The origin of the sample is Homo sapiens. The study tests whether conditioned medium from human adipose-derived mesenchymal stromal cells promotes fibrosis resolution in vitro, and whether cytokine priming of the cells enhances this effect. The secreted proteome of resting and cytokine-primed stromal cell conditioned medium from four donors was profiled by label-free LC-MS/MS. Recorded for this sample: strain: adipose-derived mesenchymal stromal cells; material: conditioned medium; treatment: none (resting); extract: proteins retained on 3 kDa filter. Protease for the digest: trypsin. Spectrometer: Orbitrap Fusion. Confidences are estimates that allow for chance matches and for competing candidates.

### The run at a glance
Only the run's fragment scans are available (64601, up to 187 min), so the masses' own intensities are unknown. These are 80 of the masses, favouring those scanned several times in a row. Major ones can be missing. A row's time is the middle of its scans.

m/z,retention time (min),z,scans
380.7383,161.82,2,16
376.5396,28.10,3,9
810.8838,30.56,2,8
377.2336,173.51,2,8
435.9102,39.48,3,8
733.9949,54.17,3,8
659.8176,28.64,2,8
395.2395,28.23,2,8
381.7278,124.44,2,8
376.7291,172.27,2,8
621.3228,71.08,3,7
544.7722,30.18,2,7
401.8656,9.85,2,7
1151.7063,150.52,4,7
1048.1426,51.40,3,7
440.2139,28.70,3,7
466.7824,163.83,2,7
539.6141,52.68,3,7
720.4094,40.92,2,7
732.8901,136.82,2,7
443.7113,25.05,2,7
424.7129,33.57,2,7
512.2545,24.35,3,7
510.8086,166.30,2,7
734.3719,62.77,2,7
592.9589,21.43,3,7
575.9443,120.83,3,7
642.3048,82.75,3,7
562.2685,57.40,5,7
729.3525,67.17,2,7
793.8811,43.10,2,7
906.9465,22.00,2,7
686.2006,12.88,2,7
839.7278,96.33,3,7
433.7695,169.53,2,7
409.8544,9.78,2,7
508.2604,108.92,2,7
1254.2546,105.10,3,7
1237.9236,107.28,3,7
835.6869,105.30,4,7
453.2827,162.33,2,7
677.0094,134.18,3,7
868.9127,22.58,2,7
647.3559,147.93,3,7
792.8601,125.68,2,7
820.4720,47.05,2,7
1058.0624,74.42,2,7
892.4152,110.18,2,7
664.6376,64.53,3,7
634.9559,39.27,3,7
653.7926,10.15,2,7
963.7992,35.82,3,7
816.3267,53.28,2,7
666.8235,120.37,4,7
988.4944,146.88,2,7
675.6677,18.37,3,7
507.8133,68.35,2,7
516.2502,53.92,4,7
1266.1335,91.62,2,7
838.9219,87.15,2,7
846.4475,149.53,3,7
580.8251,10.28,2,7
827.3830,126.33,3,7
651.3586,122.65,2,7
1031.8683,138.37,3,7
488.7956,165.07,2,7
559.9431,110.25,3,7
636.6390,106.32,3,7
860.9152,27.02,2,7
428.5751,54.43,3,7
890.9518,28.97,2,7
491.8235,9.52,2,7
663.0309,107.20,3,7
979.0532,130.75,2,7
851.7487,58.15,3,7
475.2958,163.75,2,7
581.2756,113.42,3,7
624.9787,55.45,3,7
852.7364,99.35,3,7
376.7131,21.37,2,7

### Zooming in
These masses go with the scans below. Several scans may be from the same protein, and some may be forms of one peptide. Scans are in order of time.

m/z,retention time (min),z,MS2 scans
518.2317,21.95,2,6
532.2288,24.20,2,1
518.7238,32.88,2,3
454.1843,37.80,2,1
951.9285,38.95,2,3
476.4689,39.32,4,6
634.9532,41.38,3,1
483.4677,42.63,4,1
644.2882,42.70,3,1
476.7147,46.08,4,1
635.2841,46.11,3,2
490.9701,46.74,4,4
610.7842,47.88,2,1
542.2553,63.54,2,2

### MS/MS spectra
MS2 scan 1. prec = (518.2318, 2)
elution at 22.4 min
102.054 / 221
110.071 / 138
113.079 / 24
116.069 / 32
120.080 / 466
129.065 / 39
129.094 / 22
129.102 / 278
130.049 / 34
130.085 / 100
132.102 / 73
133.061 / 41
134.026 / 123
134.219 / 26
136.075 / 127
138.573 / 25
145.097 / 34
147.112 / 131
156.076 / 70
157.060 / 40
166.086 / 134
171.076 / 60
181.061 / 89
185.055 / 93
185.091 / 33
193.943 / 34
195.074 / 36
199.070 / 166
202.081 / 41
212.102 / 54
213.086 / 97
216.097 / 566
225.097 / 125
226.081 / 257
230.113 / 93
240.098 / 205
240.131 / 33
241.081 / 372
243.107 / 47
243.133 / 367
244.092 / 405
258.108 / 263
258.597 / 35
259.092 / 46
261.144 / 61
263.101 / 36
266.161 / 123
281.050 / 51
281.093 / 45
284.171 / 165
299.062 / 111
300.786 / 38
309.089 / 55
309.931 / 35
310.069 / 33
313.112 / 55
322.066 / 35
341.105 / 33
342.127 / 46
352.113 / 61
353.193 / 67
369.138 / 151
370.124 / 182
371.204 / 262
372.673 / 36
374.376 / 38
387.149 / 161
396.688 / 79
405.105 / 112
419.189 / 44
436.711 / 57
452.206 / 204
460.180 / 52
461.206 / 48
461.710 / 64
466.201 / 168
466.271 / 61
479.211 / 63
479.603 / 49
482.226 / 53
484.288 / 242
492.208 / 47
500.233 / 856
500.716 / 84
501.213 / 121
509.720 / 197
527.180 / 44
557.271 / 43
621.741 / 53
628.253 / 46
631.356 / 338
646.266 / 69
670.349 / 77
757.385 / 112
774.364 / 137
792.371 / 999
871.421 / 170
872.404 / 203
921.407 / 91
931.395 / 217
Peptide candidates:
1) NEC(+58.01)FLSHK (very strong, 99%)
From: Albumin (ALB, P02769, Bos taurus), a common contaminant
Interpreted peaks:
y1	147.112
y2	284.171
y3	371.204
y4	484.288
y5	631.356
y6	792.371
y6++	396.688
y7	921.407
y7++	461.206
b2	244.092
b3	405.105
y1-H2O	129.102
y1-NH3	130.085
y2-H2O	266.161
y3-H2O	353.193
y4-H2O	466.271
y6-H2O	774.364
y7-H2O++	452.206
b2-H2O	226.081
a2	216.097
prec-NH3++	509.720
immonium E	102.054
immonium H	110.071
immonium F	120.080

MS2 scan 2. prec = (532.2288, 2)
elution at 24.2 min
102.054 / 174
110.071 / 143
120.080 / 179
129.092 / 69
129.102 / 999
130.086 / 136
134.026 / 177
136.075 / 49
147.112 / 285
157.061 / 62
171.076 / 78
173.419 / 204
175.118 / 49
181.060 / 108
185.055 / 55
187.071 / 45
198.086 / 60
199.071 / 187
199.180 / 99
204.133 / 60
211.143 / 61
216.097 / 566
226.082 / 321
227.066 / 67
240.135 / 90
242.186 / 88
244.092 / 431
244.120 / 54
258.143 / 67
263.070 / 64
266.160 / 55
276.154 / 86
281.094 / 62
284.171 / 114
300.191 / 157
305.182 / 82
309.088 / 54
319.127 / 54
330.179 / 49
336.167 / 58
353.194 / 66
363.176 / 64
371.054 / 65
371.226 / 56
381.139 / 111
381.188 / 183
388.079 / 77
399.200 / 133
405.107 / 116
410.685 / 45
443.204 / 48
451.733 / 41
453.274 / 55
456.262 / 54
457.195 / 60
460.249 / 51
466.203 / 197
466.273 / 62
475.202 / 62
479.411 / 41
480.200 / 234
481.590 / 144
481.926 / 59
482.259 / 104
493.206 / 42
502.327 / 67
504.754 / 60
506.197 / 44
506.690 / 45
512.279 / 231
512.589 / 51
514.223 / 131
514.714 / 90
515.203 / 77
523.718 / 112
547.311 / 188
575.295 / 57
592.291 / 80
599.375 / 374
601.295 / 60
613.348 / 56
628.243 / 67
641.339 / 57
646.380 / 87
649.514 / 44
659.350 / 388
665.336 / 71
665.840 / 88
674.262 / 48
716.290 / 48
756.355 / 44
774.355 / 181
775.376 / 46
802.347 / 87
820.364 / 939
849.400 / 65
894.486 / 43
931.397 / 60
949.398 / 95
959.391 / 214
Against scan 1, the neutral mass is about 27.99 Da heavier. Recurring here: that scan's b2, b3, y1 and y2. Shifted by that mass, divided by the ion's charge: that scan's y3 to 399.200, y4 to 512.279, y5 to 659.350, y6 to 820.364, y6++ to 410.685.
Peptide candidates:
1) NEC(+58.01)FLS(+27.99)HK (strong, 90%)
From: Albumin (ALB, P02769, Bos taurus), a common contaminant
Interpreted peaks:
y1	147.112
y2	284.171
y3	399.200
y4	512.279
y5	659.350
y5++	330.179
y6	820.364
y6++	410.685
y7	949.398
y7++	475.202
b2	244.092
b3	405.107
y1-H2O	129.102
y1-NH3	130.086
y2-H2O	266.160
y3-H2O	381.188
y5-H2O	641.339
y6-H2O	802.347
y7-H2O	931.397
y7-H2O++	466.203
b2-H2O	226.082
b2-NH3	227.066
b3-NH3	388.079
a2	216.097
prec-NH3++	523.718
internal C(+58.01)F-CO	281.094
internal C(+58.01)F	309.088
immonium E	102.054
immonium H	110.071
immonium F	120.080

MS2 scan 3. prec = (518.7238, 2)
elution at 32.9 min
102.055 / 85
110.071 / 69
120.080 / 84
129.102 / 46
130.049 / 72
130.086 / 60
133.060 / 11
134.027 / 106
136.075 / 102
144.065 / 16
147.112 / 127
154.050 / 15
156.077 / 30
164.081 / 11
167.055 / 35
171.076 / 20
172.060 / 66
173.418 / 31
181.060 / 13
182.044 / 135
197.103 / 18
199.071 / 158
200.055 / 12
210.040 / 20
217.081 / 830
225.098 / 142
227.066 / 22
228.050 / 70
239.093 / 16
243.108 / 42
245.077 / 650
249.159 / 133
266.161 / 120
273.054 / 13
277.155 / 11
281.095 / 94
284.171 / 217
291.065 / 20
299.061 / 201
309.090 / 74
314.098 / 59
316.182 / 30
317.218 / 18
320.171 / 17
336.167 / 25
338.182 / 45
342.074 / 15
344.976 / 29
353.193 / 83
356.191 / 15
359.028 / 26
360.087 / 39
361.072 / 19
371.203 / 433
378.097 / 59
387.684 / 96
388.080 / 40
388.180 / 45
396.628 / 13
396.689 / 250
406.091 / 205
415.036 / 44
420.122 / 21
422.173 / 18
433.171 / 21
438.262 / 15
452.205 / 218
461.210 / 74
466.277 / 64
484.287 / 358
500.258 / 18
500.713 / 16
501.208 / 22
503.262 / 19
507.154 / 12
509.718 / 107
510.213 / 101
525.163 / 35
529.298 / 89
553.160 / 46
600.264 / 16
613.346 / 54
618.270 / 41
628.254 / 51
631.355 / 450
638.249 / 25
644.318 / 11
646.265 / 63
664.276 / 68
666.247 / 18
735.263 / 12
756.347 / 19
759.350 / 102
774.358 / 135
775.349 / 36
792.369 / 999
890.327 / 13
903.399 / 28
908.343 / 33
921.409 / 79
Relative to scan 1, the neutral mass is about 0.98 Da heavier. Recurring here: that scan's y2, y3, y4, y5, y6, y6++, y7 and y7++. Shifted by that mass: that scan's b2 to 245.077, b3 to 406.091.
Peptide candidates:
1) N(+0.98)EC(+58.01)FLSHK (very strong, 99%)
From: Albumin (ALB, P02769, Bos taurus), a common contaminant
Interpreted peaks:
y1	147.112
y2	284.171
y3	371.203
y4	484.287
y5	631.355
y5++	316.182
y6	792.369
y6++	396.689
y7	921.409
y7++	461.210
b2	245.077
b3	406.091
b4	553.160
b5	666.247
b7	890.327
y1-H2O	129.102
y1-NH3	130.086
y2-H2O	266.161
y3-H2O	353.193
y4-H2O	466.277
y5-H2O	613.346
y6-H2O	774.358
y6-NH3	775.349
y6-H2O++	387.684
y6-NH3++	388.180
y7-H2O	903.399
y7-H2O++	452.205
b2-H2O	227.066
b2-NH3	228.050
b3-H2O	388.080
b6-H2O	735.263
a2	217.081
a3	378.097
a4	525.163
a5	638.249
prec-H2O++	509.718
prec-NH3++	510.213
internal SH-CO	197.103
internal SH	225.098
internal EC(+58.01)-H2O	273.054
internal C(+58.01)F-CO	281.095
internal EC(+58.01)	291.065
internal C(+58.01)F	309.090
internal LSH-H2O	320.171
internal LSH	338.182
internal C(+58.01)FL	422.173
immonium E	102.055
immonium H	110.071
immonium F	120.080

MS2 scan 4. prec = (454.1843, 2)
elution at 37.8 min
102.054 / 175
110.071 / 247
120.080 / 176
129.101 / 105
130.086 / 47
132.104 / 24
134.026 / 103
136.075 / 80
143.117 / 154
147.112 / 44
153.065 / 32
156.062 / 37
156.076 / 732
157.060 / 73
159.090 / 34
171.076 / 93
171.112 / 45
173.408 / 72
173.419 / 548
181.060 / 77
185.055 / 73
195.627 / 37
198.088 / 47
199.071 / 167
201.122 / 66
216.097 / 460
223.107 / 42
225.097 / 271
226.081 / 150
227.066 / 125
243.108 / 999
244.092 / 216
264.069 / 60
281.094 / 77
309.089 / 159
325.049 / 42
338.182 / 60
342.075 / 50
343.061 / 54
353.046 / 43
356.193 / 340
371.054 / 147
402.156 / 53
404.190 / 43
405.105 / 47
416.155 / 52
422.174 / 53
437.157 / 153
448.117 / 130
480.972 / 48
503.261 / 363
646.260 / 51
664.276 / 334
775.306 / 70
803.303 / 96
Against scan 1, the neutral mass is about 128.10 Da lighter. Recurring here: that scan's b2 and b3. Moved by the same mass: scan 1's y2 to 156.076 (y1 here), y3 to 243.108 (y2 here), y4 to 356.193 (y3 here), y5 to 503.261 (y4 here), y6 to 664.276 (y5 here).
Peptide candidates:
1) NEC(+58.01)FLSH (very strong, 98%)
From: Albumin (ALB, P02769, Bos taurus), a common contaminant
Interpreted peaks:
y1	156.076
y2	243.108
y3	356.193
y4	503.261
y5	664.276
b2	244.092
b3	405.105
y2-H2O	225.097
y3-H2O	338.182
y5-H2O	646.260
y6-H2O	775.306
b2-H2O	226.081
b2-NH3	227.066
a2	216.097
internal LS	201.122
internal C(+58.01)F-CO	281.094
internal C(+58.01)F	309.089
internal C(+58.01)FL	422.174
immonium E	102.054
immonium H	110.071
immonium F	120.080

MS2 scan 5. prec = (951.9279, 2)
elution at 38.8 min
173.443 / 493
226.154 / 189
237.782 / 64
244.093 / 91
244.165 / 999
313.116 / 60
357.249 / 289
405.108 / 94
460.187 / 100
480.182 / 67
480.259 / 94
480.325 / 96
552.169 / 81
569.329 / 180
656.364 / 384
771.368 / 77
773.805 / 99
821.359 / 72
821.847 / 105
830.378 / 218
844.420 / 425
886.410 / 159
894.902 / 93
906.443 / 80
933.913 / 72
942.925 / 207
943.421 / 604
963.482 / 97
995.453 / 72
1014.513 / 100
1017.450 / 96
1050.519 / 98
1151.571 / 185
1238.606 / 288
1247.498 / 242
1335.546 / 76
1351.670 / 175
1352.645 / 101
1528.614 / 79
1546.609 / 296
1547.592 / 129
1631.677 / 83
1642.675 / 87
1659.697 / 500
Against scan 1, this peptide measures about 867.39 Da heavier. Shared peaks include that scan's b2 and b3. Shifted by that mass, divided by the ion's charge: scan 1's y1 to 1014.513 (y9 here), y2 to 1151.571 (y10 here), y3 to 1238.606 (y11 here), y4 to 1351.670 (y12 here), y6++ to 830.378 (y14++ here).
Peptide candidates:
1) NEC(+58.01)FLSHKDDSPDLPK (very strong, 99%)
From: Albumin (ALB, P02769, Bos taurus), a common contaminant
Interpreted peaks:
y2	244.165
y3	357.249
y5	569.329
y6	656.364
y8	886.410
y9	1014.513
y10	1151.571
y11	1238.606
y12	1351.670
y14++	830.378
y15++	894.902
b2	244.093
b3	405.108
b4	552.169
b8	1017.450
b10	1247.498
b13	1546.609
b13++	773.805
b14	1659.697
y2-H2O	226.154
b13-H2O	1528.614
b14-NH3	1642.675
b14-H2O++	821.359
b14-NH3++	821.847
prec-H2O++	942.925
prec-NH3++	943.421

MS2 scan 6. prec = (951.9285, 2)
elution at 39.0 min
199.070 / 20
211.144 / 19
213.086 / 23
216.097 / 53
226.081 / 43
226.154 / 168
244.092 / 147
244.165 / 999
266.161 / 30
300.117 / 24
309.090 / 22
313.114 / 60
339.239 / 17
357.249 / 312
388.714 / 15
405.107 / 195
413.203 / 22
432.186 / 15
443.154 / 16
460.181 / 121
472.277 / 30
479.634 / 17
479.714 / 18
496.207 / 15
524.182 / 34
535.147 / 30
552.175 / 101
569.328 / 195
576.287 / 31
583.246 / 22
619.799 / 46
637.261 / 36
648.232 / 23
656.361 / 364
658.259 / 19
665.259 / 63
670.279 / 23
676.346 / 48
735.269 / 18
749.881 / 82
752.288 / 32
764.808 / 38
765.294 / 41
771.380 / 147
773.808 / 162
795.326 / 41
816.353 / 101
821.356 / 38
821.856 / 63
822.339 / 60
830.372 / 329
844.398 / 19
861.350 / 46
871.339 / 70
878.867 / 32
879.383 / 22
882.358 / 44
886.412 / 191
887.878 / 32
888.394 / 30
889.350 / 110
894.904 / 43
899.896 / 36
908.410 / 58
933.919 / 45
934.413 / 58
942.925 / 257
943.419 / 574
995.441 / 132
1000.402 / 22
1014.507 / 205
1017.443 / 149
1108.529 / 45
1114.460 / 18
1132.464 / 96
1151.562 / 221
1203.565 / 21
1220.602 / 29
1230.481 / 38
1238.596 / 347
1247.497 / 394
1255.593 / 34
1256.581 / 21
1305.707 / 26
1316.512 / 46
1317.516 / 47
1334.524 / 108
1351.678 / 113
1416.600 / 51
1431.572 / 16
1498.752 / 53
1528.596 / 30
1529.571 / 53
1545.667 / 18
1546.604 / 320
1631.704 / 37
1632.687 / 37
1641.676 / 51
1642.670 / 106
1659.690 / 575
Same precursor as scan 5 and at about the same time. The peaks in common include scan 5's y5, y6, y8, y9, y10, y11, y12 and y15++.
Peptide candidates:
1) NEC(+58.01)FLSHKDDSPDLPK (very strong, 99%)
From: Albumin (ALB, P02769, Bos taurus), a common contaminant
Interpreted peaks:
y2	244.165
y3	357.249
y4	472.277
y5	569.328
y6	656.361
y7	771.380
y8	886.412
y9	1014.507
y10	1151.562
y10++	576.287
y11	1238.596
y11++	619.799
y12	1351.678
y12++	676.346
y13	1498.752
y13++	749.881
y15++	894.904
b2	244.092
b3	405.107
b4	552.175
b5	665.259
b6	752.288
b7	889.350
b8	1017.443
b9	1132.464
b10	1247.497
b11	1334.524
b12	1431.572
b13	1546.604
b13++	773.808
b14	1659.690
b15++	878.867
y2-H2O	226.154
y3-H2O	339.239
y11-H2O	1220.602
b2-H2O	226.081
b4-NH3	535.147
b5-NH3	648.232
b6-NH3	735.269
b7-H2O	871.339
b8-NH3	1000.402
b9-H2O	1114.460
b10-NH3	1230.481
b11-H2O	1316.512
b11-NH3	1317.516
b13-H2O	1528.596
b13-NH3	1529.571
b13-H2O++	764.808
b13-NH3++	765.294
b14-H2O	1641.676
b14-NH3	1642.670
b14-H2O++	821.356
a2	216.097
a4	524.182
a5	637.261
a7	861.350
a14	1631.704
prec-H2O++	942.925
prec-NH3++	943.419
internal LP	211.144
internal PD	213.086
internal HK	266.161
internal DSP	300.117
internal C(+58.01)F	309.090
internal SPDL	413.203
b14-H2O++ isotope	821.856

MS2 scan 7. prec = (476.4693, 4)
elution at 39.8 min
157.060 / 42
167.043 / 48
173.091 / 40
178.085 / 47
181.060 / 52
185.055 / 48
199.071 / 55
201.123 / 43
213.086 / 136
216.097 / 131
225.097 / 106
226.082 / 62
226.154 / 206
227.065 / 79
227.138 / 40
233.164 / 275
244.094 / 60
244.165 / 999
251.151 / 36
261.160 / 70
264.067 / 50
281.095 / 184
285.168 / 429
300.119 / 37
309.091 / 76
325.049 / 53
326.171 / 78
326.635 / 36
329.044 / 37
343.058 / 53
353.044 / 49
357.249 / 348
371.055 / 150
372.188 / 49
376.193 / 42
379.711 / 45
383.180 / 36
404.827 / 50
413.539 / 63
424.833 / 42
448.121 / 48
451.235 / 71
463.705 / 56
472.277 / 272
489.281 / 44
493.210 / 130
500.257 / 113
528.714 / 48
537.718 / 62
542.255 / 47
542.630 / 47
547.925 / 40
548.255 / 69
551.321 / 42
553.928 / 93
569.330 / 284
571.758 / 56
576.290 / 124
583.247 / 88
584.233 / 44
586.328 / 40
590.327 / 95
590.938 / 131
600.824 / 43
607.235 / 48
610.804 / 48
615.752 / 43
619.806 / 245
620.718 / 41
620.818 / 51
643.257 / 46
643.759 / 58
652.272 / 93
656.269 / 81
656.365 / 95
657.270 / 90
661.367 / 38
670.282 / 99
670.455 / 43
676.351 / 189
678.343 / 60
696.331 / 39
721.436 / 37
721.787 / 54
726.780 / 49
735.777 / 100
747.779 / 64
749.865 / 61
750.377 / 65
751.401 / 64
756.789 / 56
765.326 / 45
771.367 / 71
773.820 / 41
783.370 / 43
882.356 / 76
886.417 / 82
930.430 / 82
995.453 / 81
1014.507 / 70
Same neutral mass as scan 6, in a different charge state. Shared peaks include that scan's y4, y5, y6, y8, y9, y10++, y11++ and y12++.
Peptide candidates:
1) NEC(+58.01)FLSHKDDSPDLPK (very strong, 99%)
From: Albumin (ALB, P02769, Bos taurus), a common contaminant
Interpreted peaks:
y2	244.165
y3	357.249
y4	472.277
y5	569.330
y5++	285.168
y6	656.365
y8	886.417
y9	1014.507
y10++	576.290
y11++	619.806
y11+++	413.539
y12++	676.351
y12+++	451.235
y13+++	500.257
y14+++	553.928
b2	244.094
b13++	773.820
y2-H2O	226.154
y2-NH3	227.138
y5-H2O	551.321
y11-H2O++	610.804
b2-H2O	226.082
b2-NH3	227.065
a2	216.097
internal LS	201.123
internal PD	213.086
internal SH	225.097
internal FL-CO	233.164
internal FL	261.160
internal C(+58.01)F-CO	281.095
internal DSP	300.119
internal C(+58.01)F	309.091
internal PDL	326.171

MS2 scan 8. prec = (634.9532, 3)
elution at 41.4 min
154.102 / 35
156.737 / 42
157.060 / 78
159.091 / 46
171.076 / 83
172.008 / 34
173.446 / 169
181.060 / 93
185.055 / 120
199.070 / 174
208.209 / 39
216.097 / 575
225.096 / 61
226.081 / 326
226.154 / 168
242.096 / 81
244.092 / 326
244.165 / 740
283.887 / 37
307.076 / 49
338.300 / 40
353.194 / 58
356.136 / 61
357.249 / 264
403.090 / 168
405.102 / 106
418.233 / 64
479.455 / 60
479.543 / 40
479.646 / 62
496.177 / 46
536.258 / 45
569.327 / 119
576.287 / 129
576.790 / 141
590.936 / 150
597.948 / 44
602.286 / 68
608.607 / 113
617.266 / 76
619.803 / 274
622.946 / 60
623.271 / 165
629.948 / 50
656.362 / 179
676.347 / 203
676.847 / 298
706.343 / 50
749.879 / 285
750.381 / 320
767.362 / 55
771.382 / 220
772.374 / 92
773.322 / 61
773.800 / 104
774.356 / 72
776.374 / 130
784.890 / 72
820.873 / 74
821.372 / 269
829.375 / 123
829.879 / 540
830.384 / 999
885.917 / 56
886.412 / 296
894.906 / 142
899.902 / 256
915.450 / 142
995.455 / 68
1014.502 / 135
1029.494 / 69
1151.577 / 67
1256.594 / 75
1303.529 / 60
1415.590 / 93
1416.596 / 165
Same neutral mass as scan 5, at another charge, but 3 min later. The peaks in common include that scan's y3, y5, y6, y8, y9, y10, y14++ and y15++.
Peptide candidates:
1) NEC(+58.01)FLSHKDDSPDLPK (very strong, 99%)
From: Albumin (ALB, P02769, Bos taurus), a common contaminant
Interpreted peaks:
y2	244.165
y3	357.249
y5	569.327
y6	656.362
y7	771.382
y8	886.412
y9	1014.502
y10	1151.577
y10++	576.287
y11++	619.803
y12++	676.347
y13++	749.879
y14++	830.384
y15++	894.906
b2	244.092
b3	405.102
b13++	773.800
y2-H2O	226.154
y14-H2O++	821.372
b2-H2O	226.081
a2	216.097
internal SH	225.096
internal SHK	353.194
y10++ isotope	576.790
y12++ isotope	676.847
y13++ isotope	750.381

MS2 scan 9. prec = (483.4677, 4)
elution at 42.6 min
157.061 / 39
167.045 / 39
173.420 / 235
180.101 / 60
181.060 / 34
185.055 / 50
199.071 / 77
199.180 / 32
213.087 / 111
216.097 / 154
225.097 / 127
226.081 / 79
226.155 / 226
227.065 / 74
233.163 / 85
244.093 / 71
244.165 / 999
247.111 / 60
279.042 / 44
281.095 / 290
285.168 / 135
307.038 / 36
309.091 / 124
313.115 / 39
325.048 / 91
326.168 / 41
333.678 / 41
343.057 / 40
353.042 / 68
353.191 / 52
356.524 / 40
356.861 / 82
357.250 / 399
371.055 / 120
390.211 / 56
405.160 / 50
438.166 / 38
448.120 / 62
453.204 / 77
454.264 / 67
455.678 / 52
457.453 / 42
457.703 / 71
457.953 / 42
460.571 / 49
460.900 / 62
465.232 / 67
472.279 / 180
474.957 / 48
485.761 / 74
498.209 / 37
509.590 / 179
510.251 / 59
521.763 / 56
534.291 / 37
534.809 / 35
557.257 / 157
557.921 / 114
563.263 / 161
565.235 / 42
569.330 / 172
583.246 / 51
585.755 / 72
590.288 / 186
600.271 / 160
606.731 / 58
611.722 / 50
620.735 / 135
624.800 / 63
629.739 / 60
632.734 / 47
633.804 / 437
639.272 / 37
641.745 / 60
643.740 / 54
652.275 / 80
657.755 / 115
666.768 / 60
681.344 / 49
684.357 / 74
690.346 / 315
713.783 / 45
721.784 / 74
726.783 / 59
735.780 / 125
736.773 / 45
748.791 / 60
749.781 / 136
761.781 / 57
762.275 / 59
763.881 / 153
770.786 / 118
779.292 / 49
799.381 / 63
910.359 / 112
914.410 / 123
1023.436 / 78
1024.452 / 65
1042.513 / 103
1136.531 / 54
Against scan 7, the neutral mass is about 27.99 Da heavier. Recurring here: scan 7's b2, y2, y3, y4, y5 and y5++. Shifted by that mass, divided by the ion's charge: scan 7's y6 to 684.357, y8 to 914.410, y9 to 1042.513, y10++ to 590.288, y11++ to 633.804.
Peptide candidates:
1) NEC(+58.01)FLSHKDDS(+27.99)PDLPK (strong, 90%)
From: Albumin (ALB, P02769, Bos taurus), a common contaminant
Interpreted peaks:
y2	244.165
y3	357.250
y4	472.279
y5	569.330
y5++	285.168
y6	684.357
y7	799.381
y8	914.410
y8++	457.703
y9	1042.513
y9++	521.763
y10++	590.288
y11++	633.804
y12++	690.346
y12+++	460.571
y13++	763.881
y13+++	509.590
y14+++	563.263
b2	244.093
y2-H2O	226.155
y4-H2O	454.264
y6-H2O++	333.678
y11-H2O++	624.800
y12-H2O++	681.344
b2-H2O	226.081
b2-NH3	227.065
b12-NH3++	721.784
b13-NH3++	779.292
a2	216.097
internal S(+27.99)P	213.087
internal SH	225.097
internal C(+58.01)F-CO	281.095
internal C(+58.01)F	309.091

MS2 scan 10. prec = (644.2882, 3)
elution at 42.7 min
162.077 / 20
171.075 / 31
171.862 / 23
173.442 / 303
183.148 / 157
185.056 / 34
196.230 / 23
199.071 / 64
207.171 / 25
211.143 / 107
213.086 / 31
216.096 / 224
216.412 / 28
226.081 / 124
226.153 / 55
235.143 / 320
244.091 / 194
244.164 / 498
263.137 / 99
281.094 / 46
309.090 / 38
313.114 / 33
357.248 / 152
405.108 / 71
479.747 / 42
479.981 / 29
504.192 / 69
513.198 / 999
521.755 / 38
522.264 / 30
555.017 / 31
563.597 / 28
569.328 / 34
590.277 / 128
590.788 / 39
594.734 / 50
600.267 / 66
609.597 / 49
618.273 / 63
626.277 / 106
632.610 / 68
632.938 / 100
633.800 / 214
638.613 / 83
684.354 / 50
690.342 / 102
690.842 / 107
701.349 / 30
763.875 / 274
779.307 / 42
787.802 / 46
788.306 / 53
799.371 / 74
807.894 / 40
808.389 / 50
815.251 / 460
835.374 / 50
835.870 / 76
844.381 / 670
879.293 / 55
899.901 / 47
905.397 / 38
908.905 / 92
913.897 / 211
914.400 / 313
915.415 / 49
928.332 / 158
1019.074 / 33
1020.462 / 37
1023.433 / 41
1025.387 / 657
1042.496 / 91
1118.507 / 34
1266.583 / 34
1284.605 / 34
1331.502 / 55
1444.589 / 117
Same neutral mass as scan 9, in a different charge state and at about the same time. The peaks in common include that scan's y7, y8, y9, y9++, y10++, y11++, y12++ and y13++.
Peptide candidates:
1) NEC(+58.01)FLSHKDDS(+27.99)PDLPK (strong, 90%)
From: Albumin (ALB, P02769, Bos taurus), a common contaminant
Interpreted peaks:
y2	244.164
y3	357.248
y5	569.328
y6	684.354
y7	799.371
y8	914.400
y9	1042.496
y9++	521.755
y10++	590.277
y11	1266.583
y11++	633.800
y12++	690.342
y13++	763.875
y14++	844.381
y15++	908.905
b2	244.091
b3	405.108
b13++	787.802
y2-H2O	226.153
y14-H2O++	835.374
y14-NH3++	835.870
y15-H2O++	899.901
b2-H2O	226.081
a2	216.096
prec-NH3+++	638.613
internal LP-CO	183.148
internal LP	211.143
internal S(+27.99)P	213.086
internal C(+58.01)F-CO	281.094
internal C(+58.01)F	309.090
y12++ isotope	690.842
b13++ isotope	788.306

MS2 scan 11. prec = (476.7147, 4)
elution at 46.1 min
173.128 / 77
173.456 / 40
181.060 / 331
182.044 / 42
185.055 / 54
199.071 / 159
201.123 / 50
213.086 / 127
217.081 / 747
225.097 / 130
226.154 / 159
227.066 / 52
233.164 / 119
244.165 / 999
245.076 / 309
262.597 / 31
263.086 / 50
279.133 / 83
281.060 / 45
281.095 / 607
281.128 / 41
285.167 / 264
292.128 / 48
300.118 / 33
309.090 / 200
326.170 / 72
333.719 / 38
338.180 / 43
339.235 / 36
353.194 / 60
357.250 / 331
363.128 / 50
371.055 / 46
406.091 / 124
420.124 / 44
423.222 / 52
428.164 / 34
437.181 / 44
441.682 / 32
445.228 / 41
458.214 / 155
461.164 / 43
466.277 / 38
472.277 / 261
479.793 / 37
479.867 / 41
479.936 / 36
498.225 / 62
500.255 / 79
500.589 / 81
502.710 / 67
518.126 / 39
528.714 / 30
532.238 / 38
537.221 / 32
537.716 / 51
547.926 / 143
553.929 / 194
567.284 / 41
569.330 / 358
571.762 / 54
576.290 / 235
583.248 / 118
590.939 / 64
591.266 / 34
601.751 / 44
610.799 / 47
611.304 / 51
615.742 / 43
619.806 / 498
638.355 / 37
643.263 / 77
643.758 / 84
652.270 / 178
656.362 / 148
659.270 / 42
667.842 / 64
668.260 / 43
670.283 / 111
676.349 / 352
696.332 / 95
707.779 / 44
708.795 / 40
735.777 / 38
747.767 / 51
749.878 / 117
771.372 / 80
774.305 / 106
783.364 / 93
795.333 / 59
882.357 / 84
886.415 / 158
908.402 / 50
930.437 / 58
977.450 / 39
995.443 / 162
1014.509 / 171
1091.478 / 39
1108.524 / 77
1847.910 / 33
Against scan 7, the neutral mass is about 0.98 Da heavier. Recurring here: scan 7's y6, y8, y9, y10++, y11++, y12++, y13+++ and y14+++. Shifted by that mass, divided by the ion's charge: that scan's b2 to 245.076, b13++ to 774.305.
Peptide candidates:
1) N(+0.98)EC(+58.01)FLSHKDDSPDLPK (very strong, 98%)
From: Albumin (ALB, P02769, Bos taurus), a common contaminant
Interpreted peaks:
y2	244.165
y3	357.250
y4	472.277
y5	569.330
y5++	285.167
y6	656.362
y8	886.415
y9	1014.509
y10++	576.290
y11++	619.806
y12++	676.349
y13++	749.878
y13+++	500.255
y14+++	553.929
b2	245.076
b3	406.091
b11++	668.260
b13++	774.305
y2-H2O	226.154
y6-H2O	638.355
y10-H2O++	567.284
y11-H2O++	610.799
y12-NH3++	667.842
b2-H2O	227.066
b10-H2O++	615.742
b12-H2O++	707.779
a2	217.081
internal LS-CO	173.128
internal LS	201.123
internal PD	213.086
internal SH	225.097
internal C(+58.01)F-CO	281.095
internal DSP	300.118
internal C(+58.01)F	309.090
internal PDL	326.170
internal LSH	338.180
internal SHK	353.194
internal PDLP	423.222
internal LSHK	466.277
y13+++ isotope	500.589
y11-H2O++ isotope	611.304

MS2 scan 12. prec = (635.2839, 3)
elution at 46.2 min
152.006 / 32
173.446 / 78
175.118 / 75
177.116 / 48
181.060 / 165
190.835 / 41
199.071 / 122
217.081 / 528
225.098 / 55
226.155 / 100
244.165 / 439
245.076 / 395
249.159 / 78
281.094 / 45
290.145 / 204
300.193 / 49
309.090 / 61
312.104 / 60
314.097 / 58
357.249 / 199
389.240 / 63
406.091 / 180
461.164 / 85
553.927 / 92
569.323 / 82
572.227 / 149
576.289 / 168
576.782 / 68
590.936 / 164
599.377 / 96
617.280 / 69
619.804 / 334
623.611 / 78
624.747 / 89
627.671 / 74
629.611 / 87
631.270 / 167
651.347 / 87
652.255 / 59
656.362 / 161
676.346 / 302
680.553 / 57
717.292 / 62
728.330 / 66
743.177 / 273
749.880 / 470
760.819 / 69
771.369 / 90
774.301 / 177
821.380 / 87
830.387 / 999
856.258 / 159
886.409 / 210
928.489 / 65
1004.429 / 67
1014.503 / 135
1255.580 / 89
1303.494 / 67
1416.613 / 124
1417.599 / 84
Same neutral mass as scan 11, in a different charge state and at about the same time. Shared peaks include that scan's y6, y8, y9, y10++, y11++, y12++, y13++ and y14+++.
Peptide candidates:
1) N(+0.98)EC(+58.01)FLSHKDDSPDLPK (strong, 95%)
From: Albumin (ALB, P02769, Bos taurus), a common contaminant
Interpreted peaks:
y2	244.165
y3	357.249
y5	569.323
y6	656.362
y8	886.409
y9	1014.503
y10++	576.289
y11++	619.804
y12++	676.346
y13++	749.880
y14++	830.387
y14+++	553.927
b2	245.076
b3	406.091
b10++	624.747
b13++	774.301
y2-H2O	226.155
y14-H2O++	821.380
a2	217.081
prec-NH3+++	629.611
internal SH	225.098
internal C(+58.01)F-CO	281.094
internal C(+58.01)F	309.090

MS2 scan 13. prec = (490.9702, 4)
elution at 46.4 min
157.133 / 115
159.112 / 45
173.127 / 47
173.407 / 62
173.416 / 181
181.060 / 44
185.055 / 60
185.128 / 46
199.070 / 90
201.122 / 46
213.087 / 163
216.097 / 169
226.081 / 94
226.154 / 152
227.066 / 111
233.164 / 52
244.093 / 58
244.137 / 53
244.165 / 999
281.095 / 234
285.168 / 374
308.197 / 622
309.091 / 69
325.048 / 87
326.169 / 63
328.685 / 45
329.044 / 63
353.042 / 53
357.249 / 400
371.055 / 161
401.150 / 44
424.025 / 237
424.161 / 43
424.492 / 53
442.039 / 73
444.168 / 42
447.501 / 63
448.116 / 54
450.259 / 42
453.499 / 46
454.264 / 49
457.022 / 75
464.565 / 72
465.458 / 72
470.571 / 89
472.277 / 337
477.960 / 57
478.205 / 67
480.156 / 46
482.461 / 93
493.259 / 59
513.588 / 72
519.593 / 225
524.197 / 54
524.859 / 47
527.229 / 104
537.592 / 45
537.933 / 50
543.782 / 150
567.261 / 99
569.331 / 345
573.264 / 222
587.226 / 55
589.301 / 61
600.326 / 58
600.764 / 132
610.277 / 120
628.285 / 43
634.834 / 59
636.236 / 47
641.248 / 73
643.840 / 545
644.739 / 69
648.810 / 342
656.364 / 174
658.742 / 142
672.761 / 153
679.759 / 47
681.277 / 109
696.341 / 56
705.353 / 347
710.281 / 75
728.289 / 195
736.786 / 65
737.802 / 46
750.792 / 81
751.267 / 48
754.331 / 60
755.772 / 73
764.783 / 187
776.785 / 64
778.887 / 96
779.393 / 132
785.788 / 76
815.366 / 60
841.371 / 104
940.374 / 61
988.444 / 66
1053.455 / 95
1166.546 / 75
Against scan 7, this peptide measures about 58.00 Da heavier. Shared peaks include that scan's b2, y2, y3, y4, y5, y5++ and y6. Moved by the same mass, divided by the ion's charge: that scan's y11++ to 648.810, y12++ to 705.353, y12+++ to 470.571, y13+++ to 519.593, y14+++ to 573.264.
Peptide candidates:
1) NEC(+58.01)FLSHK(+58.01)DDSPDLPK (moderate, 70%)
From: Albumin (ALB, P02769, Bos taurus), a common contaminant, if the peptide is right
Interpreted peaks:
y2	244.165
y3	357.249
y4	472.277
y5	569.331
y5++	285.168
y6	656.364
y6++	328.685
y11++	648.810
y12++	705.353
y12+++	470.571
y13++	778.887
y13+++	519.593
y14+++	573.264
b2	244.093
y2-H2O	226.154
y4-H2O	454.264
y12-H2O++	696.341
b2-H2O	226.081
b2-NH3	227.066
b9-NH3++	587.226
b10-NH3++	644.739
b12-NH3++	736.786
a2	216.097
y13++ isotope	779.393

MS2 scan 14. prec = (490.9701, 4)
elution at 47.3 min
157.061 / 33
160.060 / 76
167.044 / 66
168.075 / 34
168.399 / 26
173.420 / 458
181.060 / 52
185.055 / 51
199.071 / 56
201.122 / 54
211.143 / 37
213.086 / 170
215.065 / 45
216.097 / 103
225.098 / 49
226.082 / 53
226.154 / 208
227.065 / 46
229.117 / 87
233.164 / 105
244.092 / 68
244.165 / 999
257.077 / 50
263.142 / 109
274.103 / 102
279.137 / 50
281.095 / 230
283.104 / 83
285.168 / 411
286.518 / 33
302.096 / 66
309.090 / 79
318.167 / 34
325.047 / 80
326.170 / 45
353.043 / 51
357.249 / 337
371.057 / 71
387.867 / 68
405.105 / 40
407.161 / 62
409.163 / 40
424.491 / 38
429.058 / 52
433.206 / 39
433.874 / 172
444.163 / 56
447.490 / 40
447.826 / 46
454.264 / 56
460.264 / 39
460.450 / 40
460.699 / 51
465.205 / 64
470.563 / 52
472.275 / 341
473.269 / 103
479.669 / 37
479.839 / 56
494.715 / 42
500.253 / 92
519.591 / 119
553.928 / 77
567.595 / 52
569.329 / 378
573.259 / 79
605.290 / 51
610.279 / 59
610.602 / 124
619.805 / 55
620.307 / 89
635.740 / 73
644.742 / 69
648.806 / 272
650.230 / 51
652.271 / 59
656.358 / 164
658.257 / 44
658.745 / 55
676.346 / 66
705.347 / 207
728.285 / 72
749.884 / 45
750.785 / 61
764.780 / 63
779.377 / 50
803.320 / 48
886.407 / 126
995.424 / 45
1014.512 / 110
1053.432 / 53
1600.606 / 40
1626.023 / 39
Against scan 7, the neutral mass is about 58.00 Da heavier. The peaks in common include scan 7's b2, y2, y3, y4, y5, y5++, y6 and y8. Shifted by that mass, divided by the ion's charge: scan 7's y10++ to 605.290, y11++ to 648.806, y12++ to 705.347, y12+++ to 470.563, y13+++ to 519.591.
Peptide candidates:
1) NEC(+58.01)FLSHK(+58.01)DDSPDLPK (moderate, 65%)
From: Albumin (ALB, P02769, Bos taurus), a common contaminant, if the peptide is right
Interpreted peaks:
y2	244.165
y3	357.249
y4	472.275
y5	569.329
y5++	285.168
y6	656.358
y8	886.407
y10++	605.290
y11++	648.806
y12++	705.347
y12+++	470.563
y13+++	519.591
y14+++	573.259
b2	244.092
b3	405.105
y2-H2O	226.154
y4-H2O	454.264
b2-H2O	226.082
b2-NH3	227.065
b10-NH3++	644.742
a2	216.097
internal LS	201.122
internal LP	211.143
internal PD	213.086
internal SH	225.098
internal DL	229.117
internal C(+58.01)F-CO	281.095
internal C(+58.01)F	309.090
internal PDL	326.170

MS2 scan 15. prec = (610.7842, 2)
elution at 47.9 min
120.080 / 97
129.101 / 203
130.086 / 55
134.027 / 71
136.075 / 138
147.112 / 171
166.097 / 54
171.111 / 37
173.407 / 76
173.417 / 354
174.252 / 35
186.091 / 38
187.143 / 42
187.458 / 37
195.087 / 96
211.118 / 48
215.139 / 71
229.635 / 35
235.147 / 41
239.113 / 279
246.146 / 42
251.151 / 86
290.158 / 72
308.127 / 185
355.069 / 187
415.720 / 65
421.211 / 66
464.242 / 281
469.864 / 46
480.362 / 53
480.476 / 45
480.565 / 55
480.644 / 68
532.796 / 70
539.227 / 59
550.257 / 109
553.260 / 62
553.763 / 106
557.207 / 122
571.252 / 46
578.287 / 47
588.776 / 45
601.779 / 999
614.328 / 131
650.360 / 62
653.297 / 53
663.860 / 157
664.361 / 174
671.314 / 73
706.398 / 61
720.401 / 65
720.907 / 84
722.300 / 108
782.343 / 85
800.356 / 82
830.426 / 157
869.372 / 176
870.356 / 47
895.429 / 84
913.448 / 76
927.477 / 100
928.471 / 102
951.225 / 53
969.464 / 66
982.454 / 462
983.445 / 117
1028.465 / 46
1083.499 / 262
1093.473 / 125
Peptide candidates:
1) HTLFGDELC(+58.01)K (very strong, 99%)
From: Albumin (ALB, P02769, Bos taurus), a common contaminant
Interpreted peaks:
y1	147.112
y2	308.127
y3	421.211
y4	550.257
y6	722.300
y7	869.372
y8	982.454
y9	1083.499
b2	239.113
b6	671.314
b7	800.356
b8	913.448
y1-H2O	129.101
y1-NH3	130.086
b6-H2O	653.297
b7-H2O	782.343
b8-H2O	895.429
a2	211.118
prec-H2O++	601.779
internal TL-CO	187.143
internal TL	215.139
immonium F	120.080

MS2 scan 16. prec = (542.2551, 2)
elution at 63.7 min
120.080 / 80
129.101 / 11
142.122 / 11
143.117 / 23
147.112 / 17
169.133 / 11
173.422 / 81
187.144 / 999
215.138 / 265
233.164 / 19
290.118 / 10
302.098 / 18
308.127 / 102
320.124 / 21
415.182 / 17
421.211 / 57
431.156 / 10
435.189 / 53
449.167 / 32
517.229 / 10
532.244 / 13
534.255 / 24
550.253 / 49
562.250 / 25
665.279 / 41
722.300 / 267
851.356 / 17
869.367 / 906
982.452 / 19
Relative to scan 15, the neutral mass is about 137.06 Da lighter. Recurring here: scan 15's y1, y2, y3, y4, y6, y7 and y8. Shifted by that mass: that scan's b6 to 534.255 (b5 here).
Peptide candidates:
1) TLFGDELC(+58.01)K (very strong, 99%)
From: Albumin (ALB, P02769, Bos taurus), a common contaminant
Interpreted peaks:
y1	147.112
y2	308.127
y3	421.211
y4	550.253
y5	665.279
y6	722.300
y7	869.367
y7++	435.189
y8	982.452
b2	215.138
b5	534.255
y1-H2O	129.101
y2-H2O	290.118
y4-H2O	532.244
y7-H2O	851.356
a2	187.144
internal GDE	302.098
internal FGD	320.124
internal GDEL	415.182
internal FGDE	449.167
immonium F	120.080

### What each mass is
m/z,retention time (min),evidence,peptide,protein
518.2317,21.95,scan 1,NEC(+58.01)FLSHK,"ALB of Bos taurus, a contaminant"
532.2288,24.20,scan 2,NEC(+58.01)FLS(+27.99)HK,"ALB of Bos taurus, a contaminant"
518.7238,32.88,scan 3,N(+0.98)EC(+58.01)FLSHK,"ALB of Bos taurus, a contaminant"
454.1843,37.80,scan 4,NEC(+58.01)FLSH,"ALB of Bos taurus, a contaminant"
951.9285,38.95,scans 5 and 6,NEC(+58.01)FLSHKDDSPDLPK,"ALB of Bos taurus, a contaminant"
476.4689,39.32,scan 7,NEC(+58.01)FLSHKDDSPDLPK,"ALB of Bos taurus, a contaminant"
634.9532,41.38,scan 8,NEC(+58.01)FLSHKDDSPDLPK,"ALB of Bos taurus, a contaminant"
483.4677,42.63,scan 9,NEC(+58.01)FLSHKDDS(+27.99)PDLPK,"ALB of Bos taurus, a contaminant"
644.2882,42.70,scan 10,NEC(+58.01)FLSHKDDS(+27.99)PDLPK,"ALB of Bos taurus, a contaminant"
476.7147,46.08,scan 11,N(+0.98)EC(+58.01)FLSHKDDSPDLPK,"ALB of Bos taurus, a contaminant"
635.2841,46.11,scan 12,N(+0.98)EC(+58.01)FLSHKDDSPDLPK,"ALB of Bos taurus, a contaminant"
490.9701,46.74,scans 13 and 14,NEC(+58.01)FLSHK(+58.01)DDSPDLPK (uncertain),"ALB of Bos taurus, a contaminant, if the peptide is right"
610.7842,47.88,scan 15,HTLFGDELC(+58.01)K,"ALB of Bos taurus, a contaminant"
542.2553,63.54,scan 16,TLFGDELC(+58.01)K,"ALB of Bos taurus, a contaminant"

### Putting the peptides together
- Scans 1, 2, 3, 4, 5, 6, 7, 8, 9, 10, 11, 12, 15 and 16: 5 peptides of Albumin (ALB, P02769, Bos taurus), a common contaminant. These scans cover residues 91-100 and 123-138 of its 607 residues. Scans 13 and 14 may belong here too.